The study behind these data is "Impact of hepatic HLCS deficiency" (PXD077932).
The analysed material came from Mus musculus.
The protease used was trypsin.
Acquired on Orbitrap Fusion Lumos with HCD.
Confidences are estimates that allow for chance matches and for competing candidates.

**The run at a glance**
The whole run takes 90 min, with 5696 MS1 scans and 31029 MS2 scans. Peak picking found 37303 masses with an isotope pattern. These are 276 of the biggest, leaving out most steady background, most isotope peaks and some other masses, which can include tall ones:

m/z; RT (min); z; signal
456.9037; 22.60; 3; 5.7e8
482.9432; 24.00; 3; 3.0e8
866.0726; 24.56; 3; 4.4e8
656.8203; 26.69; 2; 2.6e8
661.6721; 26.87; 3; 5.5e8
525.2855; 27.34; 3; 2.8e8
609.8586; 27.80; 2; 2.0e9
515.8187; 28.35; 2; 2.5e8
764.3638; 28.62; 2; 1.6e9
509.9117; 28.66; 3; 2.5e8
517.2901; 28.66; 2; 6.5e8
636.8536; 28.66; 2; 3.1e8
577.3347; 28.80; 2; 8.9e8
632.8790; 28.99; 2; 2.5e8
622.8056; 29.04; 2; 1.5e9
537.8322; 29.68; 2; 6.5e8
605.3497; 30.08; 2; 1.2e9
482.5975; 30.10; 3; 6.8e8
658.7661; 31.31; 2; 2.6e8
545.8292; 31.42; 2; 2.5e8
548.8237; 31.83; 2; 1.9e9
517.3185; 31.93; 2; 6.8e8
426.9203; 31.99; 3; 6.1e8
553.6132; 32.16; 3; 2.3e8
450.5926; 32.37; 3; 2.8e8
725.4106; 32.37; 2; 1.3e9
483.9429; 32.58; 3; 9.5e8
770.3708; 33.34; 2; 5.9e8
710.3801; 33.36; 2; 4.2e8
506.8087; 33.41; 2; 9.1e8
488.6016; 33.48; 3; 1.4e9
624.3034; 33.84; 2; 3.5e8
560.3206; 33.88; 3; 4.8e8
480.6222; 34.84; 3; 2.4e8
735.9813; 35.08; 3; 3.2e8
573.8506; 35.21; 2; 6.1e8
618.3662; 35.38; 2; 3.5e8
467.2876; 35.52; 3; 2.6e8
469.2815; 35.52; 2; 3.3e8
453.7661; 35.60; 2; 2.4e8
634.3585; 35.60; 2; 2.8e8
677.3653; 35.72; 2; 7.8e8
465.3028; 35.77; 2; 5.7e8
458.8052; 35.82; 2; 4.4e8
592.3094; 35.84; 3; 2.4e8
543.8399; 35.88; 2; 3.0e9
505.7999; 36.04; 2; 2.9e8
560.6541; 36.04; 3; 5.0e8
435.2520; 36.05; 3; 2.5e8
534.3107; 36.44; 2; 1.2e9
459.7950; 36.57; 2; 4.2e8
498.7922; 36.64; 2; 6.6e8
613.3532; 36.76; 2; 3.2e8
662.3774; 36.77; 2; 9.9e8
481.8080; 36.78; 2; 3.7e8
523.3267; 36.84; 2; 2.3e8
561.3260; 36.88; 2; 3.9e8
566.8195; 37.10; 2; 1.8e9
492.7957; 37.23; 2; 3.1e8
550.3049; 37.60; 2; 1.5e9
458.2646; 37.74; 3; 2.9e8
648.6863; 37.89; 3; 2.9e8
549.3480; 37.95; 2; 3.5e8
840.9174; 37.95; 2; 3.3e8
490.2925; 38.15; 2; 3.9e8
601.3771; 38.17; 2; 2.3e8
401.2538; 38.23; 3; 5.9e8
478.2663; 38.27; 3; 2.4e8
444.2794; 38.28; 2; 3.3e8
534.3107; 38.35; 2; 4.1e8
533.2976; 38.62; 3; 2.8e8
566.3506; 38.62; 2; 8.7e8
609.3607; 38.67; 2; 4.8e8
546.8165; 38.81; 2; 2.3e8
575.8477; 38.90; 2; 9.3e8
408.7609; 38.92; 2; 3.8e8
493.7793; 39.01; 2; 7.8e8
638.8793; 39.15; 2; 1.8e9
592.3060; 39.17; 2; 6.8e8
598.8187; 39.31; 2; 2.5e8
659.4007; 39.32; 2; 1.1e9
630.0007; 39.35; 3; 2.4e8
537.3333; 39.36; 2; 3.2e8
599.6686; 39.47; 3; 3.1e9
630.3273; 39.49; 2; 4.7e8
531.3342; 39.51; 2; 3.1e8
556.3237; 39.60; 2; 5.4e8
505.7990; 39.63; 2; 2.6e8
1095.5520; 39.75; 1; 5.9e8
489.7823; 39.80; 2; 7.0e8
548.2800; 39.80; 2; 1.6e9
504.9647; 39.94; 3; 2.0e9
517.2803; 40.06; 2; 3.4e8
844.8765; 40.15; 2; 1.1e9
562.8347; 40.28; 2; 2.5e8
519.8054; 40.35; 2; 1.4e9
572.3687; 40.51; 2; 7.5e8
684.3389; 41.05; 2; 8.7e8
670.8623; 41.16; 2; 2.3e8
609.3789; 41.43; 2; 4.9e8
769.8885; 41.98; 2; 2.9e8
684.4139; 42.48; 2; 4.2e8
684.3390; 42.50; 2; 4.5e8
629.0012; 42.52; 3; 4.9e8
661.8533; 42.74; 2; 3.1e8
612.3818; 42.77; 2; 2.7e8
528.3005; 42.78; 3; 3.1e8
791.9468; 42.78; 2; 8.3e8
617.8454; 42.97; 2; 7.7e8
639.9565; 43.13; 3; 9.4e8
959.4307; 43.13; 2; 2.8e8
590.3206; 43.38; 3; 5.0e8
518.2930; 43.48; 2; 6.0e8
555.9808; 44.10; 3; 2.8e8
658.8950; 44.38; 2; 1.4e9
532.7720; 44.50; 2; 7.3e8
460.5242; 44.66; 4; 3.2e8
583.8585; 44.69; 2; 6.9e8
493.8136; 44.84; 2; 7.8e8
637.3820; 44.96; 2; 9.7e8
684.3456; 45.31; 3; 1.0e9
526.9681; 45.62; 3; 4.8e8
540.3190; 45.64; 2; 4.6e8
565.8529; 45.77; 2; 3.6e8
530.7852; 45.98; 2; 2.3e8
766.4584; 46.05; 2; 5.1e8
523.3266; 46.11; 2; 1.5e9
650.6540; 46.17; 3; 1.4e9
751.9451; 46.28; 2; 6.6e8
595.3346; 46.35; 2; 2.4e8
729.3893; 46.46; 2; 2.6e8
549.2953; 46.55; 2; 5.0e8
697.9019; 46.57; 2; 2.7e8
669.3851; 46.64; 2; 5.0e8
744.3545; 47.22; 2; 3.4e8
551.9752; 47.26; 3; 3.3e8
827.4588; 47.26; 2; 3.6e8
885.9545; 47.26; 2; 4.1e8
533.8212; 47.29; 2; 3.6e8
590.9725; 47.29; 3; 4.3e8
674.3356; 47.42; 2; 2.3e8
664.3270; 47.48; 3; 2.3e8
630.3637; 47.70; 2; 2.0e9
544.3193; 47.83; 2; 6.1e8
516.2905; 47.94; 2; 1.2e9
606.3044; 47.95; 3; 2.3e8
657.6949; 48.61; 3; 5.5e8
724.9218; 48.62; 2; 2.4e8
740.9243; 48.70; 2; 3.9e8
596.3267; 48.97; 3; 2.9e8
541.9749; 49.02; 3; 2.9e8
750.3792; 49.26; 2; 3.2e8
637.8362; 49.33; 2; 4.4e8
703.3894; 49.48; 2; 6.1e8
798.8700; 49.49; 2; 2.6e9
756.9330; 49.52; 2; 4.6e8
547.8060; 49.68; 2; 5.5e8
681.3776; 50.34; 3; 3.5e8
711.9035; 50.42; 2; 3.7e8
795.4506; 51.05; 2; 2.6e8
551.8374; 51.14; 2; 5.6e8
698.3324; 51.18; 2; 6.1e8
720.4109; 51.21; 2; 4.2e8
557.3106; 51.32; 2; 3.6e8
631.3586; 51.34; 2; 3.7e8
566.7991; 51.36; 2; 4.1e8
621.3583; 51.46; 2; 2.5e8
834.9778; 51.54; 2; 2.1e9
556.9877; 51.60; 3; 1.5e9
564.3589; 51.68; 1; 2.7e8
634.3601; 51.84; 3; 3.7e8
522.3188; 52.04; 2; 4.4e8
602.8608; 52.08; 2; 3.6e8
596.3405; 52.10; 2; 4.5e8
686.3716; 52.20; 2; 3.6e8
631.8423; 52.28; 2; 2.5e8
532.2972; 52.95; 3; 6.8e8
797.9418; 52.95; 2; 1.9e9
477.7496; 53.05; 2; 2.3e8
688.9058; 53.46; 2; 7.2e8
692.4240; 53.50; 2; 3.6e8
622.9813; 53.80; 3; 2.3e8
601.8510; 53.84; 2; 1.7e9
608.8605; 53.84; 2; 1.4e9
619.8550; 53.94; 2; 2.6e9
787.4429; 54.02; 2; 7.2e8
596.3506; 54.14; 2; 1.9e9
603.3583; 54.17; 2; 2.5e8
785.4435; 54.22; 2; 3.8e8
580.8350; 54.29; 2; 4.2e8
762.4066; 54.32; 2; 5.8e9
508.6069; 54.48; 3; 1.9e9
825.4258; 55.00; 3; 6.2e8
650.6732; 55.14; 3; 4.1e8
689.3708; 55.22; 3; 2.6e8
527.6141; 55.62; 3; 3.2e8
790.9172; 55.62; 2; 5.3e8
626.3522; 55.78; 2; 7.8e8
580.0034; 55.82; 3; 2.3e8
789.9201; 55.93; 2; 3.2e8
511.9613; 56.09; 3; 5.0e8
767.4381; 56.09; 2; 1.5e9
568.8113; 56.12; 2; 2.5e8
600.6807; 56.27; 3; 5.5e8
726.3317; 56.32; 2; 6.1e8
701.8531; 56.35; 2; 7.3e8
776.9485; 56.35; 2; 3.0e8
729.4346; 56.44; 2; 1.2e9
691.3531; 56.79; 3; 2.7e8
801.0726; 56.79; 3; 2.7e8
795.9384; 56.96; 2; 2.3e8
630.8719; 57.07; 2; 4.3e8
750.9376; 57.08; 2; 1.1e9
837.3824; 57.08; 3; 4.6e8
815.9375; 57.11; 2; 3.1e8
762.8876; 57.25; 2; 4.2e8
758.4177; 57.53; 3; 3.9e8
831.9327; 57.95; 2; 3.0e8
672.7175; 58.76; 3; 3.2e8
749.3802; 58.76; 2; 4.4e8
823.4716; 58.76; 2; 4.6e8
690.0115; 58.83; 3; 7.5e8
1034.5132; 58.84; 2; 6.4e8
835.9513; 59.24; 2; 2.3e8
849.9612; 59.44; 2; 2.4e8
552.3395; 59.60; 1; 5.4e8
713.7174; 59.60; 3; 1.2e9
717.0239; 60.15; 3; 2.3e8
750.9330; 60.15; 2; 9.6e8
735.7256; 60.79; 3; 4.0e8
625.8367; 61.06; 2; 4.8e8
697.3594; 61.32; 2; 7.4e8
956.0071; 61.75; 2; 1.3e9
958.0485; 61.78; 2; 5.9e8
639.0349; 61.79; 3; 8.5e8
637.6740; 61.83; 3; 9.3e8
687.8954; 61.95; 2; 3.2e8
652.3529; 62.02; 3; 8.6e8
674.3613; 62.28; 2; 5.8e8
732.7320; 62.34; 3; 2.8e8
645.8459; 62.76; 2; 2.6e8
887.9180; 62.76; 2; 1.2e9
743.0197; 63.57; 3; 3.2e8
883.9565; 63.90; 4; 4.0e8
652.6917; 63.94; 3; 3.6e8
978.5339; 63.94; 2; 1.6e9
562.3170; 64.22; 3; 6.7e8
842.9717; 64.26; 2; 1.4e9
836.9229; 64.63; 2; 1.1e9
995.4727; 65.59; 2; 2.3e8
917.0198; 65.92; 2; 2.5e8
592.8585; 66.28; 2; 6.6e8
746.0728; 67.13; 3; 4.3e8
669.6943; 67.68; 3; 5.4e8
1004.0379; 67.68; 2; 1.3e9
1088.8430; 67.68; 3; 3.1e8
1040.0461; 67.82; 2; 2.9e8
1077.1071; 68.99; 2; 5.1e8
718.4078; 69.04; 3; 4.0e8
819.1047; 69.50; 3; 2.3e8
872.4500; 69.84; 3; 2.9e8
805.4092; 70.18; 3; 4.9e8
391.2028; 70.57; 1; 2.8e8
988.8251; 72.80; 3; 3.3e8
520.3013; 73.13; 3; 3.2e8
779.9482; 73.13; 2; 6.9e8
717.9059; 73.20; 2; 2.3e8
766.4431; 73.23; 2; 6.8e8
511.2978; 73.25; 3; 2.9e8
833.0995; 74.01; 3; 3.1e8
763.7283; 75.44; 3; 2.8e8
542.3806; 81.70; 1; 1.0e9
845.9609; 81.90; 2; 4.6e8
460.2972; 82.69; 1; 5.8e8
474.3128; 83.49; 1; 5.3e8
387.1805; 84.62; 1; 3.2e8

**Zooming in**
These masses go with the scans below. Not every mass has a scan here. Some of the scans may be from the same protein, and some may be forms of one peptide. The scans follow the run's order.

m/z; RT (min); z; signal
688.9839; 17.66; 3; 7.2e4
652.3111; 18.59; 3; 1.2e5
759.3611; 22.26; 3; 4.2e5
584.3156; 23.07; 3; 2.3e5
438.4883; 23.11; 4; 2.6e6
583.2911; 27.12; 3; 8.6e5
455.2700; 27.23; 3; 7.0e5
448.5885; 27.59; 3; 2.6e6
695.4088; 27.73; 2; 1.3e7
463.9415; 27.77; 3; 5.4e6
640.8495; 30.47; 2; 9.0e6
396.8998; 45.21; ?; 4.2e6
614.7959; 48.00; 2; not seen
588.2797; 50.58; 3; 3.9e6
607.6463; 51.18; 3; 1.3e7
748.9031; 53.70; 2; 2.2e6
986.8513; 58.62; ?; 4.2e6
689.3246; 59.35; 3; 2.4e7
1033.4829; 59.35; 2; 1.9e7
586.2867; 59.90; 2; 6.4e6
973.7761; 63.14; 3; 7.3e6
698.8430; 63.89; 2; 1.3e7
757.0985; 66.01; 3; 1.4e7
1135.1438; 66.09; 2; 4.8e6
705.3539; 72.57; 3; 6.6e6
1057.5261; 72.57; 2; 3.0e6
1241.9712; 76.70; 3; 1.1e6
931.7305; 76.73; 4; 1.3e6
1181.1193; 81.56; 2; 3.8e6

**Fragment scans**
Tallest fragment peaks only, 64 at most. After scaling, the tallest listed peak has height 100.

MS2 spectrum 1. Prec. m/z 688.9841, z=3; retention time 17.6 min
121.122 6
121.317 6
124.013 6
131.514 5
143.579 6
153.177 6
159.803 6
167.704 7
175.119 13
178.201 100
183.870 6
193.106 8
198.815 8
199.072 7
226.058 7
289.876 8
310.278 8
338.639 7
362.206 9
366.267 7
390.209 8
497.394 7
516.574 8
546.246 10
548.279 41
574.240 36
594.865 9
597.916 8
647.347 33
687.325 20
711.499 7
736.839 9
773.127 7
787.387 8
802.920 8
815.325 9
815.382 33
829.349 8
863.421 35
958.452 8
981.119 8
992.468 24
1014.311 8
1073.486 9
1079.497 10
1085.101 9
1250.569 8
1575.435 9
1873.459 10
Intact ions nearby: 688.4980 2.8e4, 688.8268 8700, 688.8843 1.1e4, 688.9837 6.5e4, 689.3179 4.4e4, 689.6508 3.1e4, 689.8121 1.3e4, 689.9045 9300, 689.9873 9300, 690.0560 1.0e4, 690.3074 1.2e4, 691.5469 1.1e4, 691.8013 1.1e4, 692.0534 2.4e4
Fragment matches:
y1 +R	175.119
y3 +SQ	390.209
y5 +SA	548.279
y6 +V	647.347
y8 +SE	863.421
y9 +E	992.468
y10 +S	1079.497
y12 +NG	1250.569
b4	574.240
b5 +I	687.325
b6 +Q	815.382
b9 +NGS	1073.486
y2-NH3++	143.579
a4	546.246
a6	787.387
Possible sequences:
1. RC(cam)QEIQNGSESEVSASQR [secure]
Protein: Protein SGT1 homolog (Sugt1, Q9CX34)

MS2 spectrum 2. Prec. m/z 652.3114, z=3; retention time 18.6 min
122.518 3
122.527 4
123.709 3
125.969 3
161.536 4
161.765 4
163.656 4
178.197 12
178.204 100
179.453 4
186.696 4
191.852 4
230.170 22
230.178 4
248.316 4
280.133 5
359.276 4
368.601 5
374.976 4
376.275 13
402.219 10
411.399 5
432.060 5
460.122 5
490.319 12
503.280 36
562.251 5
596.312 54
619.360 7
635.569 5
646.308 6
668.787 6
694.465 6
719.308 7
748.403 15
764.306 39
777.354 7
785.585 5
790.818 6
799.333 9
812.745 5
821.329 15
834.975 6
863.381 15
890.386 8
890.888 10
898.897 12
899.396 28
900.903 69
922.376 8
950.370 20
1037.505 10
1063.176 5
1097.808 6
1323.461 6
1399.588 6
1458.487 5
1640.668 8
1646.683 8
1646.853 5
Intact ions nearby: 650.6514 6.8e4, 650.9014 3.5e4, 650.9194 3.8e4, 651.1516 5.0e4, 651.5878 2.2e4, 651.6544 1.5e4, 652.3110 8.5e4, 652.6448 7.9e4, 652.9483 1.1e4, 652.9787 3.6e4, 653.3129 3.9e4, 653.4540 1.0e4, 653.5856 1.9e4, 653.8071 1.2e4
Fragment matches:
y1 +K(tmt)	376.275
y2 +N	490.319
y3 +E	619.360
y4 +E	748.403
y6++ +TR	503.280
y8++ +GE	596.312
y11++ +C(cam)SD	777.354
b2 +(tmt)-GD	402.219
b3 +C(cam)	562.251
b5 +SD	764.306
b6 +G	821.329
b7 +E	950.370
b10++ +TRE	668.787
a7	922.376
p-H2O+++	646.308
tag ion	230.170
Possible sequences:
1. (tmt)-GDC(cam)SDGETREENK(tmt) [secure]
Protein: Zinc finger protein 655 (Znf655, Q9CZP3)

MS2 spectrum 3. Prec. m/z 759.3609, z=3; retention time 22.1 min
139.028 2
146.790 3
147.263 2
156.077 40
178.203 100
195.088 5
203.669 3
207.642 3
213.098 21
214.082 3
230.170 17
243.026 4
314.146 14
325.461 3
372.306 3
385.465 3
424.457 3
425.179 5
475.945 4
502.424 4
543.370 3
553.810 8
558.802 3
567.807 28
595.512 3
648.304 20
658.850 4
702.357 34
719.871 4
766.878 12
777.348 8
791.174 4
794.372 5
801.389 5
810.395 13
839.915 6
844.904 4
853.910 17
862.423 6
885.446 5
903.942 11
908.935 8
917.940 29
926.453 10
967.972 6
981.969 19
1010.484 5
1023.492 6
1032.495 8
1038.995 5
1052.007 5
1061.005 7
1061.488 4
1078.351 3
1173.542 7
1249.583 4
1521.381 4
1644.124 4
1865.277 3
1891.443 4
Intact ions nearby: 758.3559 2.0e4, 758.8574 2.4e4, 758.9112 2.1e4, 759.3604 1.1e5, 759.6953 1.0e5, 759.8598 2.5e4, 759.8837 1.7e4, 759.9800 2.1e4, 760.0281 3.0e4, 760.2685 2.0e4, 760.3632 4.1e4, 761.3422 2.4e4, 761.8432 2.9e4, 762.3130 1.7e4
Fragment matches:
y1 +H	156.077
y2 +G	213.098
y3 +T	314.146
b4	648.304
b5 +E	777.348
b6++ +K(tmt)	567.807
b9++ +PGD	702.357
b10++ +E	766.878
b11++ +S	810.395
b12++ +S	853.910
b13++ +Q	917.940
b14++ +Q	981.969
b15++ +T	1032.495
b16++ +G	1061.005
y2-H2O	195.088
y4-NH3	425.179
b6-H2O++	558.802
b11-H2O++	801.389
b12-H2O++	844.904
b13-H2O++	908.935
b15-H2O++	1023.492
b16-H2O++	1052.007
tag ion	230.170
Possible sequences:
1. (tmt)-SSEDEK(tmt)PGDESSQQTGH [secure]
Protein: Acyl-CoA-binding domain-containing protein 5 (Acbd5, Q5XG73)

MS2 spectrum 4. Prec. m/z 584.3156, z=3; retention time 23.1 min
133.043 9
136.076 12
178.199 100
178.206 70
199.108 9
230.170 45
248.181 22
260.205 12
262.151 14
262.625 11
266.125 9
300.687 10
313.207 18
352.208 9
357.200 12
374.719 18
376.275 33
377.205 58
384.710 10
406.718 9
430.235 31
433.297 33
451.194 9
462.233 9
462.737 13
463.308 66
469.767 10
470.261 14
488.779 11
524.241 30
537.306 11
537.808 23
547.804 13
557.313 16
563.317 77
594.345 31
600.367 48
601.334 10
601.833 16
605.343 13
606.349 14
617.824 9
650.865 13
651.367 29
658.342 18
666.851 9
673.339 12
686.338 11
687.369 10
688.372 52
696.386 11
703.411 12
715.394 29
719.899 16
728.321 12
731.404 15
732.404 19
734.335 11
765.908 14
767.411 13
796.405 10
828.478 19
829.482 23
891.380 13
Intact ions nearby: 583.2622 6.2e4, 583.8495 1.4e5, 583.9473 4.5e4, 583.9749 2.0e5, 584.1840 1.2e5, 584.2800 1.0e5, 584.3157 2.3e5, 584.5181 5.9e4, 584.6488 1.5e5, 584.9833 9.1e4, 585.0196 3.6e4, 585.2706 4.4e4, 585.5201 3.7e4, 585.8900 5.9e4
Fragment matches:
y1 +K(tmt)	376.275
y2 +S	463.308
y3 +H	600.367
y3++	300.687
y4 +D	715.394
y5 +L	828.478
b1 +(tmt)-M(ox)	377.205
b4 +PPS	658.342
b6++ +HQ	462.233
y6-H2O++	469.767
y6-NH3++	470.261
b4-CH4SO	594.345
b5-CH4SO	731.404
tag ion	230.170
Possible sequences:
1. (tmt)-M(ox)PPSHQLDHSK(tmt) [secure]
Protein: Rho GTPase-activating protein 1 (Arhgap1, Q5FWK3)

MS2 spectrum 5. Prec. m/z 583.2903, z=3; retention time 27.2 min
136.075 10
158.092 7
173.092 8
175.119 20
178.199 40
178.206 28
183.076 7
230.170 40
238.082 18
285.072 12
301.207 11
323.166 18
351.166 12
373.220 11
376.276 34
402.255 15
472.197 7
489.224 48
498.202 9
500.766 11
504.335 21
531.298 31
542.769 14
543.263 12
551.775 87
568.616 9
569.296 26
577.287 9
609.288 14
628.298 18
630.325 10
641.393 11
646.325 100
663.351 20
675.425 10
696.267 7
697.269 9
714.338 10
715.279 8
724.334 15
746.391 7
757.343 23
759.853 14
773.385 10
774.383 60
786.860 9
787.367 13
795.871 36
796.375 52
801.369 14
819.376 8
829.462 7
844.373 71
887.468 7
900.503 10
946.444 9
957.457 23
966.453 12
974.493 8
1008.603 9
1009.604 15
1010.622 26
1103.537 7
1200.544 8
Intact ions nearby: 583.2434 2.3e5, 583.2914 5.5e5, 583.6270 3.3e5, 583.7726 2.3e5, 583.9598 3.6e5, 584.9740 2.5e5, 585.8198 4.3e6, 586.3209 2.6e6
Fragment matches:
y1 +R	175.119
y4 +PC(cam)G	489.224
y5++ +R	323.166
y9++	551.775
y10++ +D	609.288
y12++ +TE	724.334
b1 +(tmt)-A	301.207
b2 +T	402.255
b3 +E	531.298
b4 +D	646.325
b5 +Q	774.383
b6 +L	887.468
b7 +S	974.493
b8 +E	1103.537
b9++ +R	630.325
y1-NH3	158.092
y4-NH3	472.197
y5-NH3	628.298
y7-NH3	844.373
y9-H2O++	542.769
y9-NH3++	543.263
y10-NH3	1200.544
a5	746.391
p-H2O+++	577.287
tag ion	230.170
Possible sequences:
1. (tmt)-ATEDQLSERPC(cam)GR [secure]
Protein: Rho guanine nucleotide exchange factor 6 (Arhgef6, Q8K4I3)

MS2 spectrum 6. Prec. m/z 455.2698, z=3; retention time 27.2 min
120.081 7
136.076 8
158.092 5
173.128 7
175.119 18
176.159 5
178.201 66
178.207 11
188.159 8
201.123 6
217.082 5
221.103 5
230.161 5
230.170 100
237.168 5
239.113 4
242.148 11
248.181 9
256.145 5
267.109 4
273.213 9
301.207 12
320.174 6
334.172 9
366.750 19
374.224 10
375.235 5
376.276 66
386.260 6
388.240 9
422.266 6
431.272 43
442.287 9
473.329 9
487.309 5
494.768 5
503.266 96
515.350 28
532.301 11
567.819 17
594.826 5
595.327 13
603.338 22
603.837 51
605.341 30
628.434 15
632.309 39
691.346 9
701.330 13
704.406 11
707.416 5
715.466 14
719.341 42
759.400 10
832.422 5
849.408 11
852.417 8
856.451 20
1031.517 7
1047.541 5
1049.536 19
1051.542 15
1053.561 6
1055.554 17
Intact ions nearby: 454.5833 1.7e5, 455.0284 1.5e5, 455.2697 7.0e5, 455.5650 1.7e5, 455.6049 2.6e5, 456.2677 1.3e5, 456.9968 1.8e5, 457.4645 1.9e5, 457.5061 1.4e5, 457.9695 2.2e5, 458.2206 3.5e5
Fragment matches:
y1 +K(tmt)	376.276
y4++ +SLR	366.750
y5++ +E	431.272
y7++ +SD	532.301
b1 +(tmt)-A	301.207
b2 +S	388.240
b3 +D	503.266
b4 +E	632.309
b5 +S	719.341
b6 +L	832.422
b7++ +R	494.768
y2-NH3	515.350
y3-NH3	628.434
y4-NH3	715.466
y5-H2O++	422.266
b5-H2O	701.330
a1	273.213
a5	691.346
int SL-CO	173.128
int SL	201.123
int ES	217.082
tag ion	230.170
Possible sequences:
1. (tmt)-ASDESLRK(tmt) [secure]
Protein: Sodium-dependent phosphate transporter 2 (Slc20a2, Q80UP8)

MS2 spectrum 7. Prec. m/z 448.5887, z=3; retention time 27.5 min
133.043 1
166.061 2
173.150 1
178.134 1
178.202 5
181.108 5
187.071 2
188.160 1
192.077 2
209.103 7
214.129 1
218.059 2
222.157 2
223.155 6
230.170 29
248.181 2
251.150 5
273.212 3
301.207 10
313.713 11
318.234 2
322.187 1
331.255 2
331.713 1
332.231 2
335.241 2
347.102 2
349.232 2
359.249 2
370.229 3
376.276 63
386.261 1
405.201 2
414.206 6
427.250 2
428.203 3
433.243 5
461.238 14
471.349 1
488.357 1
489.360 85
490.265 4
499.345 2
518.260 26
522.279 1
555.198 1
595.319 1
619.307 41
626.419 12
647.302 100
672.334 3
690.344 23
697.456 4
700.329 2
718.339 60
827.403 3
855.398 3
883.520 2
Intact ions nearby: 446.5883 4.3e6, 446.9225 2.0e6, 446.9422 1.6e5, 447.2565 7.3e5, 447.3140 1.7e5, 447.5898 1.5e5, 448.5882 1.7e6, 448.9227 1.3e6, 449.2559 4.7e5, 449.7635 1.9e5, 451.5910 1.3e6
Fragment matches:
y1 +K(tmt)	376.276
y2 +L	489.360
y3 +H	626.419
y3++	313.713
y4 +A	697.456
y4++	349.232
y6 +GE	883.520
y7++ +C(cam)	522.279
b1 +(tmt)-A	301.207
b2 +C(cam)	461.238
b3 +G	518.260
b4 +E	647.302
b5 +A	718.339
b6 +H	855.398
b6++	428.203
y1-NH3	359.249
y2-H2O	471.349
b5-H2O	700.329
a1	273.212
a2	433.243
a3	490.265
a4	619.307
a5	690.344
a6	827.403
int AH-CO	181.108
int GE	187.071
int AH	209.103
int C(cam)G	218.059
int HL-CO	223.155
int HL	251.150
int AHL	322.187
int C(cam)GE	347.102
Imm-C(cam)	133.043
tag ion	230.170
Possible sequences:
1. (tmt)-AC(cam)GEAHLK(tmt) [secure]
Protein: Deoxyribose-phosphate aldolase (Dera, Q91YP3)

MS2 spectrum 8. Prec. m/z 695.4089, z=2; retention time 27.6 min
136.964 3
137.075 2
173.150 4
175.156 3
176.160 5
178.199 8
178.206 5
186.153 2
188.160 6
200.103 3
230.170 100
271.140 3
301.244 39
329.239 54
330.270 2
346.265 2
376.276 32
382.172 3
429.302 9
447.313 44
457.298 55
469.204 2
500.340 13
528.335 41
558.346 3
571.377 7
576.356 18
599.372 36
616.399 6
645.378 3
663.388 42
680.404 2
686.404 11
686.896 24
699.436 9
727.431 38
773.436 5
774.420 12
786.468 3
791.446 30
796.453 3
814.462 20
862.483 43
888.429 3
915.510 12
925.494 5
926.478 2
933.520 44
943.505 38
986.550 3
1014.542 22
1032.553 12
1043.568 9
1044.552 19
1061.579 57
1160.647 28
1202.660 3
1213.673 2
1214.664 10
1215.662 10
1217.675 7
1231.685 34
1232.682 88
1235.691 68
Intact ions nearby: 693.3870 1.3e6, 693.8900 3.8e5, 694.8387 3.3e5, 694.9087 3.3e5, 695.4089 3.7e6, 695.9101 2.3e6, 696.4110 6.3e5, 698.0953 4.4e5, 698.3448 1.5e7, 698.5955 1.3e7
Fragment matches:
y1 +K(tmt)	376.276
y2 +A	447.313
y3 +E	576.356
y4 +S	663.388
y5 +Q	791.446
y6 +A	862.483
y7 +A	933.520
y8 +Q	1061.579
b1 +(tmt)-V	329.239
b2 +Q	457.298
b3 +A	528.335
b4 +A	599.372
b5 +Q	727.431
b6 +S	814.462
b7 +E	943.505
b8 +A	1014.542
y3-H2O	558.346
y4-H2O	645.378
y5-H2O	773.436
y5-NH3	774.420
y7-H2O	915.510
y8-H2O	1043.568
y8-NH3	1044.552
b6-H2O	796.453
b7-H2O	925.494
b7-NH3	926.478
a1	301.244
a2	429.302
a3	500.340
a4	571.377
a5	699.436
a6	786.468
a8	986.550
p-H2O++	686.404
p-NH3++	686.896
int QA	200.103
int QAA	271.140
tag ion	230.170
Possible sequences:
1. (tmt)-VQAAQSEAK(tmt) [secure]
Protein: MICOS complex subunit Mic60 (Immt, Q8CAQ8)

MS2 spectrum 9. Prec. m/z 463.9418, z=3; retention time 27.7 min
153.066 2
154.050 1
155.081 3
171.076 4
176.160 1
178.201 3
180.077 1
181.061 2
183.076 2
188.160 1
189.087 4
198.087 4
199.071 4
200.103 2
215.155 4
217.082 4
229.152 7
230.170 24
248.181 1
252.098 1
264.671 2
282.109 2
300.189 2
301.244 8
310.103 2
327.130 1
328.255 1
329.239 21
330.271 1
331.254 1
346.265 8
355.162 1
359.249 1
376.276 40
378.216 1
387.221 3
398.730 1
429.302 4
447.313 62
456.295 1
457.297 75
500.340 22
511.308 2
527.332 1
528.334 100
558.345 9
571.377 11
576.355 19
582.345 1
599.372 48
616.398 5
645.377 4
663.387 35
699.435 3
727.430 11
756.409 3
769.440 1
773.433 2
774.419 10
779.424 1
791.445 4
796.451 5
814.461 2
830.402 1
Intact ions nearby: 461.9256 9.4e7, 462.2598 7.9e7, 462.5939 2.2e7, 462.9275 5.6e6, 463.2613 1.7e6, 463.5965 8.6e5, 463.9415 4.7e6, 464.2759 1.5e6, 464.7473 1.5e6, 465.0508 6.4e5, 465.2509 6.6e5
Same neutral mass as scan 8, at another charge and at about the same time. Shared peaks include that scan's b4, b5, b6, y1, y2, y3, y4 and y5.
Fragment matches:
y1 +K(tmt)	376.276
y2 +A	447.313
y3 +E	576.355
y4 +S	663.387
y5 +Q	791.445
b1 +(tmt)-V	329.239
b2 +Q	457.297
b3 +A	528.334
b4 +A	599.372
b5 +Q	727.430
b6 +S	814.461
y1-NH3	359.249
y3-H2O	558.345
y4-H2O	645.377
y5-H2O	773.433
y5-NH3	774.419
y5-H2O++	387.221
b3-NH3	511.308
b4-NH3	582.345
b6-H2O	796.451
a1	301.244
a2	429.302
a3	500.340
a4	571.377
a5	699.435
int SE-CO	189.087
int SE-H2O	199.071
int QA	200.103
int SE	217.082
tag ion	230.170
Possible sequences:
1. (tmt)-VQAAQSEAK(tmt) [secure]
Protein: MICOS complex subunit Mic60 (Immt, Q8CAQ8)

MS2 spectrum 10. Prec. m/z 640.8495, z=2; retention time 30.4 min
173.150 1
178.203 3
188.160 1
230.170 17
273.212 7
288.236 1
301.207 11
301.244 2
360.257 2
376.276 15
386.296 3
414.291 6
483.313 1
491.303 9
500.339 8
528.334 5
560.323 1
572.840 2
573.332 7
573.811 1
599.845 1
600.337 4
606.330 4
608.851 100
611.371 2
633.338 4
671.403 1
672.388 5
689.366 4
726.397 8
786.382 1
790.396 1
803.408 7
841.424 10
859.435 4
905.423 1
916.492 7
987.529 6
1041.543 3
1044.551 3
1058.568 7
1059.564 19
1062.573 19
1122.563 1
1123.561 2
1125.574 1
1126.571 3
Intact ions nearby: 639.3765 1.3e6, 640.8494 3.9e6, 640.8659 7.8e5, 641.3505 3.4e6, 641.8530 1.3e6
Fragment matches:
y1 +K(tmt)	376.276
y2 +D	491.303
y3 +D	606.330
b1 +(tmt)-A	301.207
b2 +L	414.291
b3 +N	528.334
b5 +M(ox)D	790.396
b6 +D	905.423
y4-CH4SO	689.366
y5-CH4SO	803.408
y6-CH4SO	916.492
b4-CH4SO	611.371
b5-CH4SO	726.397
b6-CH4SO	841.424
a1	273.212
a2	386.296
a3	500.339
p-CH4SO++	608.851
tag ion	230.170
Possible sequences:
1. (tmt)-ALNM(ox)DDK(tmt) [secure]
Protein: Deoxyribose-phosphate aldolase (Dera, Q91YP3)

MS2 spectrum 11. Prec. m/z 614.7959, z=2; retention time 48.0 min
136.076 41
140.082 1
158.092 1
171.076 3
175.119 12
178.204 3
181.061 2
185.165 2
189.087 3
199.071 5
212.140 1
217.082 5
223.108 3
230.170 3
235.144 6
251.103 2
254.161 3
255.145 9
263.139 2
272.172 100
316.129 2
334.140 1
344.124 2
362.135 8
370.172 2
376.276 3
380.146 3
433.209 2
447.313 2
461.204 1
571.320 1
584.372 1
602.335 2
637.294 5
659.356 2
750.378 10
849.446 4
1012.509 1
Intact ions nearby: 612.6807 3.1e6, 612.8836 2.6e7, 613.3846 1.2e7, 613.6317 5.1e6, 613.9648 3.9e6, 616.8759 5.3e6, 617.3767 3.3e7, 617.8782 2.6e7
Fragment matches:
y1 +R	175.119
y2 +P	272.172
y5 +SYD	637.294
y6 +L	750.378
y7 +V	849.446
y8 +Y	1012.509
b2 +ES	217.082
b3 +Y	380.146
y1-NH3	158.092
y2-H2O	254.161
y2-NH3	255.145
y3-NH3	370.172
b2-H2O	199.071
b3-H2O	362.135
b4-H2O	461.204
a2	189.087
int SY-CO	223.108
int YV-CO	235.144
int SY	251.103
int YV	263.139
Imm-Y	136.076
Possible sequences:
1. ESYVLSYDPR [secure]
Protein: Endonuclease G, mitochondrial (Endog, O08600)

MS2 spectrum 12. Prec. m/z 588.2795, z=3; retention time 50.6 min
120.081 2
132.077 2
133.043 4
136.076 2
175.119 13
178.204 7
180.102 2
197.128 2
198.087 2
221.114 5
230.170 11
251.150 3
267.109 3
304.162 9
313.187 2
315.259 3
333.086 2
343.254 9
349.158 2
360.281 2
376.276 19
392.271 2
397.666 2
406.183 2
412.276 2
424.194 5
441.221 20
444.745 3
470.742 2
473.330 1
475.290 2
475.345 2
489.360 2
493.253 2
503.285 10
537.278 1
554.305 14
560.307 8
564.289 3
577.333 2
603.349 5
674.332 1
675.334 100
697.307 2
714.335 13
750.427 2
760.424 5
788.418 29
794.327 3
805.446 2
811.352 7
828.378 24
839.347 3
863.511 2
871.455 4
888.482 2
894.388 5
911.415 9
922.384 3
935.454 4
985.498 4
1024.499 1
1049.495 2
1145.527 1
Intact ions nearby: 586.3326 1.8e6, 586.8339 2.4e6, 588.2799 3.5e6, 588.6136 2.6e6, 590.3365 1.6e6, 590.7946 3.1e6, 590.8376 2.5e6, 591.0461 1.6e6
Fragment matches:
y1 +R	175.119
y2 +E	304.162
y3 +H	441.221
y3++	221.114
y4 +L	554.305
y5 +C(cam)	714.335
y6 +N	828.378
b1 +(tmt)-L	343.254
b2 +C(cam)	503.285
b3 +G	560.307
b4 +D	675.334
b5 +L	788.418
b6 +M(ox)	935.454
b7 +N	1049.495
y3-NH3	424.194
y4-NH3	537.278
y5-NH3	697.307
y5-NH3++	349.158
y6-NH3	811.352
y6-NH3++	406.183
y7-CH4SO	911.415
y8-CH4SO	1024.499
b6-CH4SO	871.455
b7-CH4SO	985.498
b8-CH4SO	1145.527
a1	315.259
a2	475.290
a5	760.424
int LH	251.150
int HE	267.109
int C(cam)GD	333.086
Imm-C(cam)	133.043
tag ion	230.170
Possible sequences:
1. (tmt)-LC(cam)GDLM(ox)NC(cam)LHER [secure]
Protein: Protein kinase C and casein kinase substrate in neurons protein 2 (Pacsin2, Q9WVE8)

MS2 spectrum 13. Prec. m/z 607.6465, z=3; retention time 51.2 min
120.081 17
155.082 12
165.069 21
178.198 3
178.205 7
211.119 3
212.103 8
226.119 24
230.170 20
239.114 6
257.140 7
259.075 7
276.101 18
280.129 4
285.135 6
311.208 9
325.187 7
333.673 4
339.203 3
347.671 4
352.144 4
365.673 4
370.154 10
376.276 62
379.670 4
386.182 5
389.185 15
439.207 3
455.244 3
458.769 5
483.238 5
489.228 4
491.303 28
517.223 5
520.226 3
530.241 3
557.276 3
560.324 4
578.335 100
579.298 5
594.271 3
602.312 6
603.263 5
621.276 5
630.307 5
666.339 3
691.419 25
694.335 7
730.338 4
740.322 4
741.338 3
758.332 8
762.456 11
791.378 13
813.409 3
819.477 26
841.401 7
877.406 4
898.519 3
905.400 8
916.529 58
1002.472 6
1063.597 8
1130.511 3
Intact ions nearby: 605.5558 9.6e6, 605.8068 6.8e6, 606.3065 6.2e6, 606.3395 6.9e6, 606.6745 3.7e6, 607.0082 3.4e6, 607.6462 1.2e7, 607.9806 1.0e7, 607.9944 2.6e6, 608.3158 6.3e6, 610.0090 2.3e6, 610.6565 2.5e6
Fragment matches:
y1 +K(tmt)	376.276
y2 +D	491.303
y3 +S	578.335
y4 +I	691.419
y5 +A	762.456
y6 +G	819.477
y7 +P	916.529
y7++	458.769
y8 +F	1063.597
b2 +M(ox)Q	276.101
b3 +I	389.185
b4 +M	520.226
b5 +T	621.276
b6 +H	758.332
b6++	379.670
b7 +F	905.400
b9++ +PG	530.241
b10 +A	1130.511
y3-H2O	560.324
y7-H2O	898.519
b2-CH4SO	212.103
b2-NH3	259.075
b3-CH4SO	325.187
b5-CH4SO	557.276
b5-H2O	603.263
b6-CH4SO	694.335
b6-H2O	740.322
b7-CH4SO	841.401
a6	730.338
a7	877.406
int PG	155.082
int TH-CO	211.119
int PGA	226.119
int TH	239.114
int HF-CO	257.140
int HF	285.135
int PGAI	339.203
int MTH-H2O	352.144
int MTH	370.154
int THF	386.182
int HFPG	439.207
int IMTH	483.238
int MTHF	517.223
Imm-F	120.081
tag ion	230.170
Possible sequences:
1. M(ox)QIMTHFPGAISDK(tmt) [secure]
Protein: D-beta-hydroxybutyrate dehydrogenase, mitochondrial (Bdh1, Q80XN0)

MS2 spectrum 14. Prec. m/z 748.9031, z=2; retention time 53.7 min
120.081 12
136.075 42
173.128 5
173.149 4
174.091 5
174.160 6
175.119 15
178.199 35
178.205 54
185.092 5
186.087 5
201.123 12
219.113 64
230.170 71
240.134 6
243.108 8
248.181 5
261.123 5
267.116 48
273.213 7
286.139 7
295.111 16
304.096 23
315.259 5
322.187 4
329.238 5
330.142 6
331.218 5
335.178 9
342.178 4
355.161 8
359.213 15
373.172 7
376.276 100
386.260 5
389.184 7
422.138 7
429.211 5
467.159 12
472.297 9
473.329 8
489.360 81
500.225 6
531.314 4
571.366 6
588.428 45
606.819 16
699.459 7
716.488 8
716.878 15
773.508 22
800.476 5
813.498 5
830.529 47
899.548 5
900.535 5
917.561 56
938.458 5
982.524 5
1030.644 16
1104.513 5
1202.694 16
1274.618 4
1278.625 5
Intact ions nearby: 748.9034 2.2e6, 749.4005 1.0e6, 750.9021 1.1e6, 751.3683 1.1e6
Fragment matches:
y1 +K(tmt)	376.276
y2 +L	489.360
y3 +V	588.428
y4 +Q	716.488
y5 +G	773.508
y6 +G	830.529
y7 +S	917.561
y8 +L	1030.644
y10 +GD	1202.694
b2 +YM	295.111
b4 +GD	467.159
y4-NH3	699.459
y6-NH3	813.498
y7-H2O	899.548
y7-NH3	900.535
b11-NH3	1104.513
a2	267.116
int LS-CO	173.128
int GQ	186.087
int LS	201.123
int GGQ	243.108
int GDL	286.139
int MGD	304.096
int SGGQ	330.142
int GGQV	342.178
int GDLS	373.172
Imm-Y	136.075
tag ion	230.170
Possible sequences:
1. YMGDLSGGQVLK(tmt) [secure]
Protein: Heme oxygenase 2 (Hmox2, O70252)

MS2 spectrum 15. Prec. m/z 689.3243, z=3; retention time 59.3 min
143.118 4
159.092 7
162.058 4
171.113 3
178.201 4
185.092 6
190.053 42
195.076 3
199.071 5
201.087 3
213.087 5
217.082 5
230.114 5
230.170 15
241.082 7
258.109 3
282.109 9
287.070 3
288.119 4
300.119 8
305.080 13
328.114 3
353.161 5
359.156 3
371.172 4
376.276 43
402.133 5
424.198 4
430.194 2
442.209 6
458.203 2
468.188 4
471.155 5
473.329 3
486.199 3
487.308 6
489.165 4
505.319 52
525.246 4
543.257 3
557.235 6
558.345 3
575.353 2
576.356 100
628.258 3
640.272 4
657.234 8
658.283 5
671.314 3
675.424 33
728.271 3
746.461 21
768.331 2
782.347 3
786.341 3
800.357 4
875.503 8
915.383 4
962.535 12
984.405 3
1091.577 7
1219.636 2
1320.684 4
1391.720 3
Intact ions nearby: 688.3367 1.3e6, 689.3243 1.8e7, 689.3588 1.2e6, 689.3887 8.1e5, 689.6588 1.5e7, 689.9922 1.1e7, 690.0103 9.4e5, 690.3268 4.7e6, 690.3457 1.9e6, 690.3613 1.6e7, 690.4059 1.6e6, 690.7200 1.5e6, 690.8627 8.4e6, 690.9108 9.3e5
Fragment matches:
y1 +K(tmt)	376.276
y2 +E	505.319
y3 +A	576.356
y4 +V	675.424
y5 +A	746.461
y6 +E	875.503
y7 +S	962.535
y8 +E	1091.577
y9 +Q	1219.636
y10 +T	1320.684
y11 +A	1391.720
b1 +(ac)-M(ox)	190.053
b2 +D	305.080
b3 +P	402.133
b4 +S	489.165
y2-H2O	487.308
y3-H2O	558.345
b2-CH4SO	241.082
b2-H2O	287.070
b4-H2O	471.155
b5-H2O	657.234
b6-H2O	728.271
a1	162.058
int AV-CO	143.118
int AV	171.113
int PS	185.092
int ES-H2O	199.071
int EA	201.087
int DP	213.087
int ES	217.082
int TQ	230.114
int QE	258.109
int DPS-H2O	282.109
int SEA	288.119
int DPS	300.119
int PSW-H2O	353.161
int TQE	359.156
int PSW	371.172
int ATQE	430.194
int PSWA	442.209
int DPSW	486.199
int PSWAT	543.257
int PSWATQ	671.314
Imm-W	159.092
tag ion	230.170
Possible sequences:
1. (ac)-M(ox)DPSWATQESEAVAEK(tmt) [secure]
Protein: StAR-related lipid transfer protein 5 (Stard5, Q9EPQ7)

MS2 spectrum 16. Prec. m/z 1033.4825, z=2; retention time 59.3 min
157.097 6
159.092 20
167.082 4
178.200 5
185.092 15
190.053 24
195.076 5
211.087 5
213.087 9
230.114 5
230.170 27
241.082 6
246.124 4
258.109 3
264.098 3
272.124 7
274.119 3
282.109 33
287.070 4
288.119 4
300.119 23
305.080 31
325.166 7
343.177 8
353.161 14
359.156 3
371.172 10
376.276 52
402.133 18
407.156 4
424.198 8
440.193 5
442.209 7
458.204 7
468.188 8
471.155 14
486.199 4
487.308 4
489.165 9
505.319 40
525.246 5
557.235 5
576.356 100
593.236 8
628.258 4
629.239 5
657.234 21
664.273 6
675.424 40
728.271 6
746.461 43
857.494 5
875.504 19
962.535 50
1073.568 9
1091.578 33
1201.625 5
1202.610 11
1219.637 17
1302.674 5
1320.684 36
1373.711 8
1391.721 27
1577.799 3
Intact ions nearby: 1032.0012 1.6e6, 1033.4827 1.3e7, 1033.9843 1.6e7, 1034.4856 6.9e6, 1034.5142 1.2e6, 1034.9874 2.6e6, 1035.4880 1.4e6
The same neutral mass as scan 15, at another charge and at about the same time. Shared peaks include scan 15's y4, y5, y6, y7, y8, y9, y10 and y11.
Fragment matches:
y1 +K(tmt)	376.276
y2 +E	505.319
y3 +A	576.356
y4 +V	675.424
y5 +A	746.461
y6 +E	875.504
y7 +S	962.535
y8 +E	1091.578
y9 +Q	1219.637
y10 +T	1320.684
y11 +A	1391.721
y12 +W	1577.799
b1 +(ac)-M(ox)	190.053
b2 +D	305.080
b3 +P	402.133
b4 +S	489.165
y2-H2O	487.308
y6-H2O	857.494
y8-H2O	1073.568
y9-H2O	1201.625
y9-NH3	1202.610
y10-H2O	1302.674
y11-H2O	1373.711
b2-CH4SO	241.082
b2-H2O	287.070
b4-H2O	471.155
b5-H2O	657.234
b6-H2O	728.271
int PS-CO	157.097
int PS-H2O	167.082
int PS	185.092
int DP	213.087
int TQ	230.114
int SW-CO	246.124
int QE	258.109
int SW	274.119
int DPS-H2O	282.109
int SEA	288.119
int DPS	300.119
int PSW-H2O	353.161
int TQE	359.156
int PSW	371.172
int PSWA	442.209
int DPSW	486.199
Imm-W	159.092
tag ion	230.170
Possible sequences:
1. (ac)-M(ox)DPSWATQESEAVAEK(tmt) [secure]
Protein: StAR-related lipid transfer protein 5 (Stard5, Q9EPQ7)

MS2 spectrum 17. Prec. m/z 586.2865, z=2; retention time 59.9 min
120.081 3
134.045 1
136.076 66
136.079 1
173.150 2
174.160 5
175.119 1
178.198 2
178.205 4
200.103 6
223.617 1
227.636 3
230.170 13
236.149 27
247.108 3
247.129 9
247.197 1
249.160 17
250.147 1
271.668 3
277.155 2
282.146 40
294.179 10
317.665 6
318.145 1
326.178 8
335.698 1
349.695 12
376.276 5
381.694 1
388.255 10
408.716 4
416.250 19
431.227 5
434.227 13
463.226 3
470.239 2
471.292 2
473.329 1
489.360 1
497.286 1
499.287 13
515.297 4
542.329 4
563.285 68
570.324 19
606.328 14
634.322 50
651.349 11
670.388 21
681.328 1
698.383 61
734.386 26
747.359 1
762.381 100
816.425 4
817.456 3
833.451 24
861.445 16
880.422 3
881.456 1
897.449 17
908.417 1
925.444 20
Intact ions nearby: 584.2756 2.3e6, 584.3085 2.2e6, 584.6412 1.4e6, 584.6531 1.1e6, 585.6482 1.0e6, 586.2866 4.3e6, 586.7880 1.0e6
Fragment matches:
y1 +D	134.045
y2 +I	247.129
b1 +(tmt)-W	416.250
b2 +M(ox)	563.285
b3 +A	634.322
b4 +Q	762.381
b5 +Y	925.444
b2-CH4SO	499.287
b3-CH4SO	570.324
b4-CH4SO	698.383
b5-CH4SO	861.445
b5-NH3	908.417
a1	388.255
a3	606.328
a4	734.386
a5	897.449
int AQ	200.103
int YI-CO	249.160
int YI	277.155
Imm-Y	136.076
tag ion	230.170
Possible sequences:
1. (tmt)-WM(ox)AQYID [secure]
Protein: Small COPII coat GTPase SAR1B (Sar1b, Q9CQC9)

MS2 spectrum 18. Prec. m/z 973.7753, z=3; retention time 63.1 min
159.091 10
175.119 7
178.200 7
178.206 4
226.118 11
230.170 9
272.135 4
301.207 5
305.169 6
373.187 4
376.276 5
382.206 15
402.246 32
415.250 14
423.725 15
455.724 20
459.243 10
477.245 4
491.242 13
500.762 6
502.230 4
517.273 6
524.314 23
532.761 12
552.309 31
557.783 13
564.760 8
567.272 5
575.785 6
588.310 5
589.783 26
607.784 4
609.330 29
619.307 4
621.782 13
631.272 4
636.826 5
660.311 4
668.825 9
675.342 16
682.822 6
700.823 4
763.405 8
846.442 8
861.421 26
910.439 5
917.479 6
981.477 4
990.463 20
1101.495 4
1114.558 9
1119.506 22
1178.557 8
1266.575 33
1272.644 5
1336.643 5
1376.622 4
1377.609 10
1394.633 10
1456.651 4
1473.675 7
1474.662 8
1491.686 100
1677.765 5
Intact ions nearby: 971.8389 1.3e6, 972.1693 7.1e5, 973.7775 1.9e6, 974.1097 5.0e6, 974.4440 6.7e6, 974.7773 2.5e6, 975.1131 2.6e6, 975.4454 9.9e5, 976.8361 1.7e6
Fragment matches:
y1 +R	175.119
y3 +LN	402.246
y4 +D	517.273
y5 +A	588.310
y6 +S	675.342
y7 +W	861.421
y8 +E	990.463
y9 +E	1119.506
y10 +F	1266.575
y11 +Q	1394.633
y12 +P	1491.686
y13 +W	1677.765
b1 +(tmt)-A	301.207
b2 +N	415.250
b3 +H	552.309
b4 +G	609.330
b4++	305.169
b6 +PG	763.405
b6++	382.206
b7 +M(ox)	910.439
b7++	455.724
b8 +A	981.477
b8++	491.242
b9++ +M(ox)	564.760
b10++ +N	621.782
y2-NH3	272.135
y9-H2O	1101.495
y11-H2O	1376.622
y11-NH3	1377.609
y12-H2O	1473.675
y12-NH3	1474.662
b7-CH4SO	846.442
b8-CH4SO	917.479
b10-CH4SO	1178.557
a3	524.314
int PQ	226.118
int PQF	373.187
int PQFE	502.230
int PQFEE	631.272
Imm-W	159.091
tag ion	230.170
Possible sequences:
1. (tmt)-ANHGPGM(ox)AM(ox)NWPQFEEWSADLNR [secure]
Protein: Protein kinase C and casein kinase substrate in neurons protein 2 (Pacsin2, Q9WVE8)

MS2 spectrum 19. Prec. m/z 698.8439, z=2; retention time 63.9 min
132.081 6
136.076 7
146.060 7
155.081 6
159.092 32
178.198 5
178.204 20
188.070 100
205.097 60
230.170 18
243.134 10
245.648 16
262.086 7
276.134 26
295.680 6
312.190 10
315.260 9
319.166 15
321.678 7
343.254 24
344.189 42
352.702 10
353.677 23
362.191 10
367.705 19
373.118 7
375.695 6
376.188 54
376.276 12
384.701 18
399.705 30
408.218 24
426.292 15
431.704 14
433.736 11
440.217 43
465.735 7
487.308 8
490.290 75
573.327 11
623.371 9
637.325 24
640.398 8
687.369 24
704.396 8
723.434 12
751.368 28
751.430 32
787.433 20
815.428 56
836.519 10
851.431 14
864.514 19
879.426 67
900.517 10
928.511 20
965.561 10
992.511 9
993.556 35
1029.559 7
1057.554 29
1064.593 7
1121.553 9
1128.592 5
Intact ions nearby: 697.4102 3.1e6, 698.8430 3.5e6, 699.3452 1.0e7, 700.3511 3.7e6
Fragment matches:
y1 +W	205.097
y2 +A	276.134
b1 +(tmt)-L	343.254
b2 +M(ox)	490.290
b3 +M(ox)	637.325
b4 +N	751.368
b5 +Q	879.426
b6 +L	992.511
b7 +E	1121.553
b2-CH4SO	426.292
b3-CH4SO	573.327
b4-CH4SO	687.369
b5-CH4SO	815.428
b6-CH4SO	928.511
b7-CH4SO	1057.554
b8-CH4SO	1128.592
a1	315.260
a5	851.431
Imm-W	159.092
tag ion	230.170
Possible sequences:
1. (tmt)-LM(ox)M(ox)NQLEAW [secure]
Protein: Mitochondrial ornithine transporter 1 (Slc25a15, Q9WVD5)

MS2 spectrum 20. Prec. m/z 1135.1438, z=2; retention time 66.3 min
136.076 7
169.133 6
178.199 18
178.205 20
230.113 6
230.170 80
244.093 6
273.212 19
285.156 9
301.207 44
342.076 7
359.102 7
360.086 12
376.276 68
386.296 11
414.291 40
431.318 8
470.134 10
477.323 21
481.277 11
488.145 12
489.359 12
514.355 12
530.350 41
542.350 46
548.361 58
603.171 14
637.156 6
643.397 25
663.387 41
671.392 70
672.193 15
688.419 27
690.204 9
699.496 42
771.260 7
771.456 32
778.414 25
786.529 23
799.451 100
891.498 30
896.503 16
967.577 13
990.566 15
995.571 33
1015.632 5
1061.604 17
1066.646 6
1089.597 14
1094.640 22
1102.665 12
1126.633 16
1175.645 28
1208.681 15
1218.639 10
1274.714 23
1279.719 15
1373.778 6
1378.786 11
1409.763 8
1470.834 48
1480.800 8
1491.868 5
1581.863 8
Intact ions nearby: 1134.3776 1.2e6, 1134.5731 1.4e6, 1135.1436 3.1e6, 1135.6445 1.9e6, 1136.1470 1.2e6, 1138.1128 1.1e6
Fragment matches:
y1 +K(tmt)	376.276
y2 +T	477.323
y3 +A	548.361
y4 +D	663.387
y5 +D	778.414
y6 +I	891.498
y7 +V	990.566
y8 +A	1061.604
y9 +N	1175.645
y10 +V	1274.714
y11 +V	1373.778
y12 +P	1470.834
b1 +(tmt)-A	301.207
b2 +L	414.291
b3 +Q	542.350
b4 +E	671.392
b5 +Q	799.451
b6 +P	896.503
b7 +V	995.571
b8 +V	1094.640
b9 +N	1208.681
b10 +A	1279.719
b11 +V	1378.786
b12 +I	1491.868
y3-H2O	530.350
y13-NH3	1581.863
a1	273.212
a2	386.296
a3	514.355
a4	643.397
a5	771.456
a7	967.577
a8	1066.646
p-NH3++	1126.633
int VNA	285.156
int PVVNA	481.277
tag ion	230.170
Possible sequences:
1. (tmt)-ALQEQPVVNAVIDDATK(tmt) [secure]
Protein: Dihydrolipoyllysine-residue succinyltransferase component of 2-oxoglutarate dehydrogenase complex, mitochondrial (Dlst, Q9D2G2)

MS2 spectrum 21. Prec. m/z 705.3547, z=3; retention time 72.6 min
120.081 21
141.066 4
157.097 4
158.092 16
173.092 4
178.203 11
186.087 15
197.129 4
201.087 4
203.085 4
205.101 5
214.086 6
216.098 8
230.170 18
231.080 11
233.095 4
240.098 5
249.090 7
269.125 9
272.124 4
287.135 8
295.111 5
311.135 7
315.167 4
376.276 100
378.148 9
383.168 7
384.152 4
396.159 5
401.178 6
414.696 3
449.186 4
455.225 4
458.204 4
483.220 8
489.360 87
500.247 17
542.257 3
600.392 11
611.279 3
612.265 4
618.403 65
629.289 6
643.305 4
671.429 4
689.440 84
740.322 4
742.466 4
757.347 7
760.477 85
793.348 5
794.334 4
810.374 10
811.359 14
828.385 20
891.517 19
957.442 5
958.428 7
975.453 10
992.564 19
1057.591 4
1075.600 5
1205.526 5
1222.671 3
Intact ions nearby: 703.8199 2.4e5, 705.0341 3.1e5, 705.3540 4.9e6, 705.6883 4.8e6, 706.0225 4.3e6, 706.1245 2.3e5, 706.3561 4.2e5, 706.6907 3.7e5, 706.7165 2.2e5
Fragment matches:
y1 +K(tmt)	376.276
y2 +I	489.360
y3 +E	618.403
y4 +A	689.440
y5 +A	760.477
y6 +M	891.517
y7 +T	992.564
b2 +NA	186.087
b3 +T	287.135
b4 +N	401.178
b5 +V	500.247
b6 +E	629.289
b7 +Q	757.347
b8 +A	828.385
b9 +F	975.453
y3-H2O	600.392
y4-H2O	671.429
y5-H2O	742.466
y8-CH4SO	1075.600
y9-CH4SO	1222.671
b3-H2O	269.125
b4-H2O	383.168
b4-NH3	384.152
b5-NH3	483.220
b6-H2O	611.279
b6-NH3	612.265
b7-NH3	740.322
b8-H2O	810.374
b8-NH3	811.359
b9-H2O	957.442
b9-NH3	958.428
b11-H2O	1205.526
a2	158.092
int AT	173.092
int AE	201.087
int MA	203.085
int TM-CO	205.101
int TN	216.098
int M(ox)T-H2O	231.080
int TM	233.095
int M(ox)T	249.090
int AAE	272.124
int FM(ox)	295.111
int TNV	315.167
int FM(ox)T-H2O	378.148
int FM(ox)T	396.159
Imm-F	120.081
tag ion	230.170
Possible sequences:
1. NATNVEQAFM(ox)TMAAEIK(tmt) [secure]
Protein: Ras-related protein Rab-1B (Rab1b, Q9D1G1)

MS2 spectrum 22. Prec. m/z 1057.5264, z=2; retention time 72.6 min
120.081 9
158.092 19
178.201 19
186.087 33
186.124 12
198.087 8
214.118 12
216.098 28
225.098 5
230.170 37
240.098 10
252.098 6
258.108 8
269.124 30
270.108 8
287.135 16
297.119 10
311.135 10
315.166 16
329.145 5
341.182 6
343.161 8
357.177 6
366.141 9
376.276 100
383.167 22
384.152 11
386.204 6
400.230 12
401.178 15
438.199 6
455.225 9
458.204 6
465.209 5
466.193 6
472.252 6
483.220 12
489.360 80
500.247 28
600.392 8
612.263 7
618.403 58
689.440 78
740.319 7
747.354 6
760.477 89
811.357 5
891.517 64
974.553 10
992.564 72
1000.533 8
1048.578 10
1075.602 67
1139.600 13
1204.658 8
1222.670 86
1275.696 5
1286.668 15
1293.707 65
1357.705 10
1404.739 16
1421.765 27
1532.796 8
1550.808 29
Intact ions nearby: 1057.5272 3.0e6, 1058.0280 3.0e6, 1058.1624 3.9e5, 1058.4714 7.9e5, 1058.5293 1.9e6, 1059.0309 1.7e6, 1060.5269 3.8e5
The same neutral mass as scan 21, in a different charge state and at about the same time. Recurring here: that scan's b5, y1, y2, y3, y4, y5, y6 and y7.
Fragment matches:
y1 +K(tmt)	376.276
y2 +I	489.360
y3 +E	618.403
y4 +A	689.440
y5 +A	760.477
y6 +M	891.517
y7 +T	992.564
y8 +M(ox)	1139.600
y9 +F	1286.668
y10 +A	1357.705
b2 +NA	186.087
b3 +T	287.135
b4 +N	401.178
b5 +V	500.247
y3-H2O	600.392
y7-H2O	974.553
y8-CH4SO	1075.602
y9-CH4SO	1222.670
y10-CH4SO	1293.707
y11-CH4SO	1421.765
y12-CH4SO	1550.808
b3-H2O	269.124
b3-NH3	270.108
b4-H2O	383.167
b4-NH3	384.152
b5-NH3	483.220
b6-NH3	612.263
b7-NH3	740.319
b8-NH3	811.357
a2	158.092
a5	472.252
int NV-CO	186.124
int TN-H2O	198.087
int NV	214.118
int TN	216.098
int EQ-H2O	240.098
int EQ	258.108
int EQA-H2O	311.135
int TNV	315.166
int EQA	329.145
int NVE	343.161
int VEQ	357.177
int ATNV	386.204
Imm-F	120.081
tag ion	230.170
Possible sequences:
1. NATNVEQAFM(ox)TMAAEIK(tmt) [secure]
Protein: Ras-related protein Rab-1B (Rab1b, Q9D1G1)

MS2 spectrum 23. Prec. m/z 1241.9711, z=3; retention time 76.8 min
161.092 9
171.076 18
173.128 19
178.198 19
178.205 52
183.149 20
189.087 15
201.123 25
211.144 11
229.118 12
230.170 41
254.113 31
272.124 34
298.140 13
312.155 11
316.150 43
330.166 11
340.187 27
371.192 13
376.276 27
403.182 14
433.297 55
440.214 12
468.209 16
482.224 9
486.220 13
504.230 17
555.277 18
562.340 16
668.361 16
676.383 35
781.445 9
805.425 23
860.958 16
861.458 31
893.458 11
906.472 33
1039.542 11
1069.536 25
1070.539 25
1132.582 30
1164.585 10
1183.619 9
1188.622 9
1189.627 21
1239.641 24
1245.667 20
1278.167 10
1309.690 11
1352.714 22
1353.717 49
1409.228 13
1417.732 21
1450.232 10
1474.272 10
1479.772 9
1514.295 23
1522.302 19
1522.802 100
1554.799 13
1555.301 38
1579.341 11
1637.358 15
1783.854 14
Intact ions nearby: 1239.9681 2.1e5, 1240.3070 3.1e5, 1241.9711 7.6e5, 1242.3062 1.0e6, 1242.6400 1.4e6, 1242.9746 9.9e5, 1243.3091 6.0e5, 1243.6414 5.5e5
Fragment matches:
y1 +K(tmt)	376.276
y2 +G	433.297
y3 +E	562.340
y4 +N	676.383
y5 +E	805.425
y6 +T	906.472
y7 +Y	1069.536
y9 +GL	1239.641
y10 +L	1352.714
b2 +TS	189.087
b5 +TVD	504.230
b2-H2O	171.076
b3-H2O	272.124
b4-H2O	371.192
b5-H2O	486.220
b18-H2O++	1039.542
a2	161.092
int TVD-H2O	298.140
int IES-H2O	312.155
int TVD	316.150
int IES	330.166
int PIE	340.187
int STVD	403.182
int PIESQ	555.277
int PIESQL	668.361
tag ion	230.170
y7 isotope	1070.539
Possible sequences:
1. TSTVDLPIESQLLWQLDREM(ox)LGLYTENEGK(tmt) [probable]
Protein: Heat shock 70 kDa protein 4 (Hspa4, Q571M2)

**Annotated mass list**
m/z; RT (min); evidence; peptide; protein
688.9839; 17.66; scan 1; RC(cam)QEIQNGSESEVSASQR; Sugt1
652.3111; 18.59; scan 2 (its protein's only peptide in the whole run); (tmt)-GDC(cam)SDGETREENK(tmt); Znf655 (rests on one peptide)
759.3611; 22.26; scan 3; (tmt)-SSEDEK(tmt)PGDESSQQTGH; Acbd5
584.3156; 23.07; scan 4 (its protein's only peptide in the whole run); (tmt)-M(ox)PPSHQLDHSK(tmt); Arhgap1 (rests on one peptide)
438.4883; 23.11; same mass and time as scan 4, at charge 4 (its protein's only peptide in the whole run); (tmt)-M(ox)PPSHQLDHSK(tmt); Arhgap1 (rests on one peptide)
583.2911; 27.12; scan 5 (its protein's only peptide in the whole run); (tmt)-ATEDQLSERPC(cam)GR; Arhgef6 (rests on one peptide)
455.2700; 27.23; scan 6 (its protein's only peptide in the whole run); (tmt)-ASDESLRK(tmt); Slc20a2 (rests on one peptide)
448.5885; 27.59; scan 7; (tmt)-AC(cam)GEAHLK(tmt); Dera
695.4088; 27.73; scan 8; (tmt)-VQAAQSEAK(tmt); Immt
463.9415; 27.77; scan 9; (tmt)-VQAAQSEAK(tmt); Immt
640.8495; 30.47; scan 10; (tmt)-ALNM(ox)DDK(tmt); Dera
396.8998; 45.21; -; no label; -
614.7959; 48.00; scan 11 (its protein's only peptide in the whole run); ESYVLSYDPR; Endog (rests on one peptide)
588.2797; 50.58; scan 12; (tmt)-LC(cam)GDLM(ox)NC(cam)LHER; Pacsin2
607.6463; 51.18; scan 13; M(ox)QIMTHFPGAISDK(tmt); Bdh1
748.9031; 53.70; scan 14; YMGDLSGGQVLK(tmt); Hmox2
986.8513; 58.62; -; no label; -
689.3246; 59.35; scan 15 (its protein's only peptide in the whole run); (ac)-M(ox)DPSWATQESEAVAEK(tmt); Stard5 (rests on one peptide)
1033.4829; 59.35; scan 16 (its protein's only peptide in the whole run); (ac)-M(ox)DPSWATQESEAVAEK(tmt); Stard5 (rests on one peptide)
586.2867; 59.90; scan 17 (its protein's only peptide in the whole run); (tmt)-WM(ox)AQYID; Sar1b (rests on one peptide)
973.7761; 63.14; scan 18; (tmt)-ANHGPGM(ox)AM(ox)NWPQFEEWSADLNR; Pacsin2
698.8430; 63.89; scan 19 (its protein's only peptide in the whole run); (tmt)-LM(ox)M(ox)NQLEAW; Slc25a15 (rests on one peptide)
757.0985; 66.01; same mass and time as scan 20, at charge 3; (tmt)-ALQEQPVVNAVIDDATK(tmt); Dlst
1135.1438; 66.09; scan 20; (tmt)-ALQEQPVVNAVIDDATK(tmt); Dlst
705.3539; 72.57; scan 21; NATNVEQAFM(ox)TMAAEIK(tmt); Rab1b
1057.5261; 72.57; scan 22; NATNVEQAFM(ox)TMAAEIK(tmt); Rab1b
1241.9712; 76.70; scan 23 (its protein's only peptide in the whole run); TSTVDLPIESQLLWQLDREM(ox)LGLYTENEGK(tmt); Hspa4 (rests on one peptide)
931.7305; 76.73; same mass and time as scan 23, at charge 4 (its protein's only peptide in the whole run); TSTVDLPIESQLLWQLDREM(ox)LGLYTENEGK(tmt); Hspa4 (rests on one peptide)
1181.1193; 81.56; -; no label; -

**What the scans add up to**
- Scans 7 and 10: 2 peptides of Deoxyribose-phosphate aldolase (Dera, Q91YP3). These scans cover residues 86-92 and 181-188 of its 318 residues.
- Scans 12 and 18: 2 peptides of Protein kinase C and casein kinase substrate in neurons protein 2 (Pacsin2, Q9WVE8). These scans cover residues 37-48 and 288-310 of its 486 residues.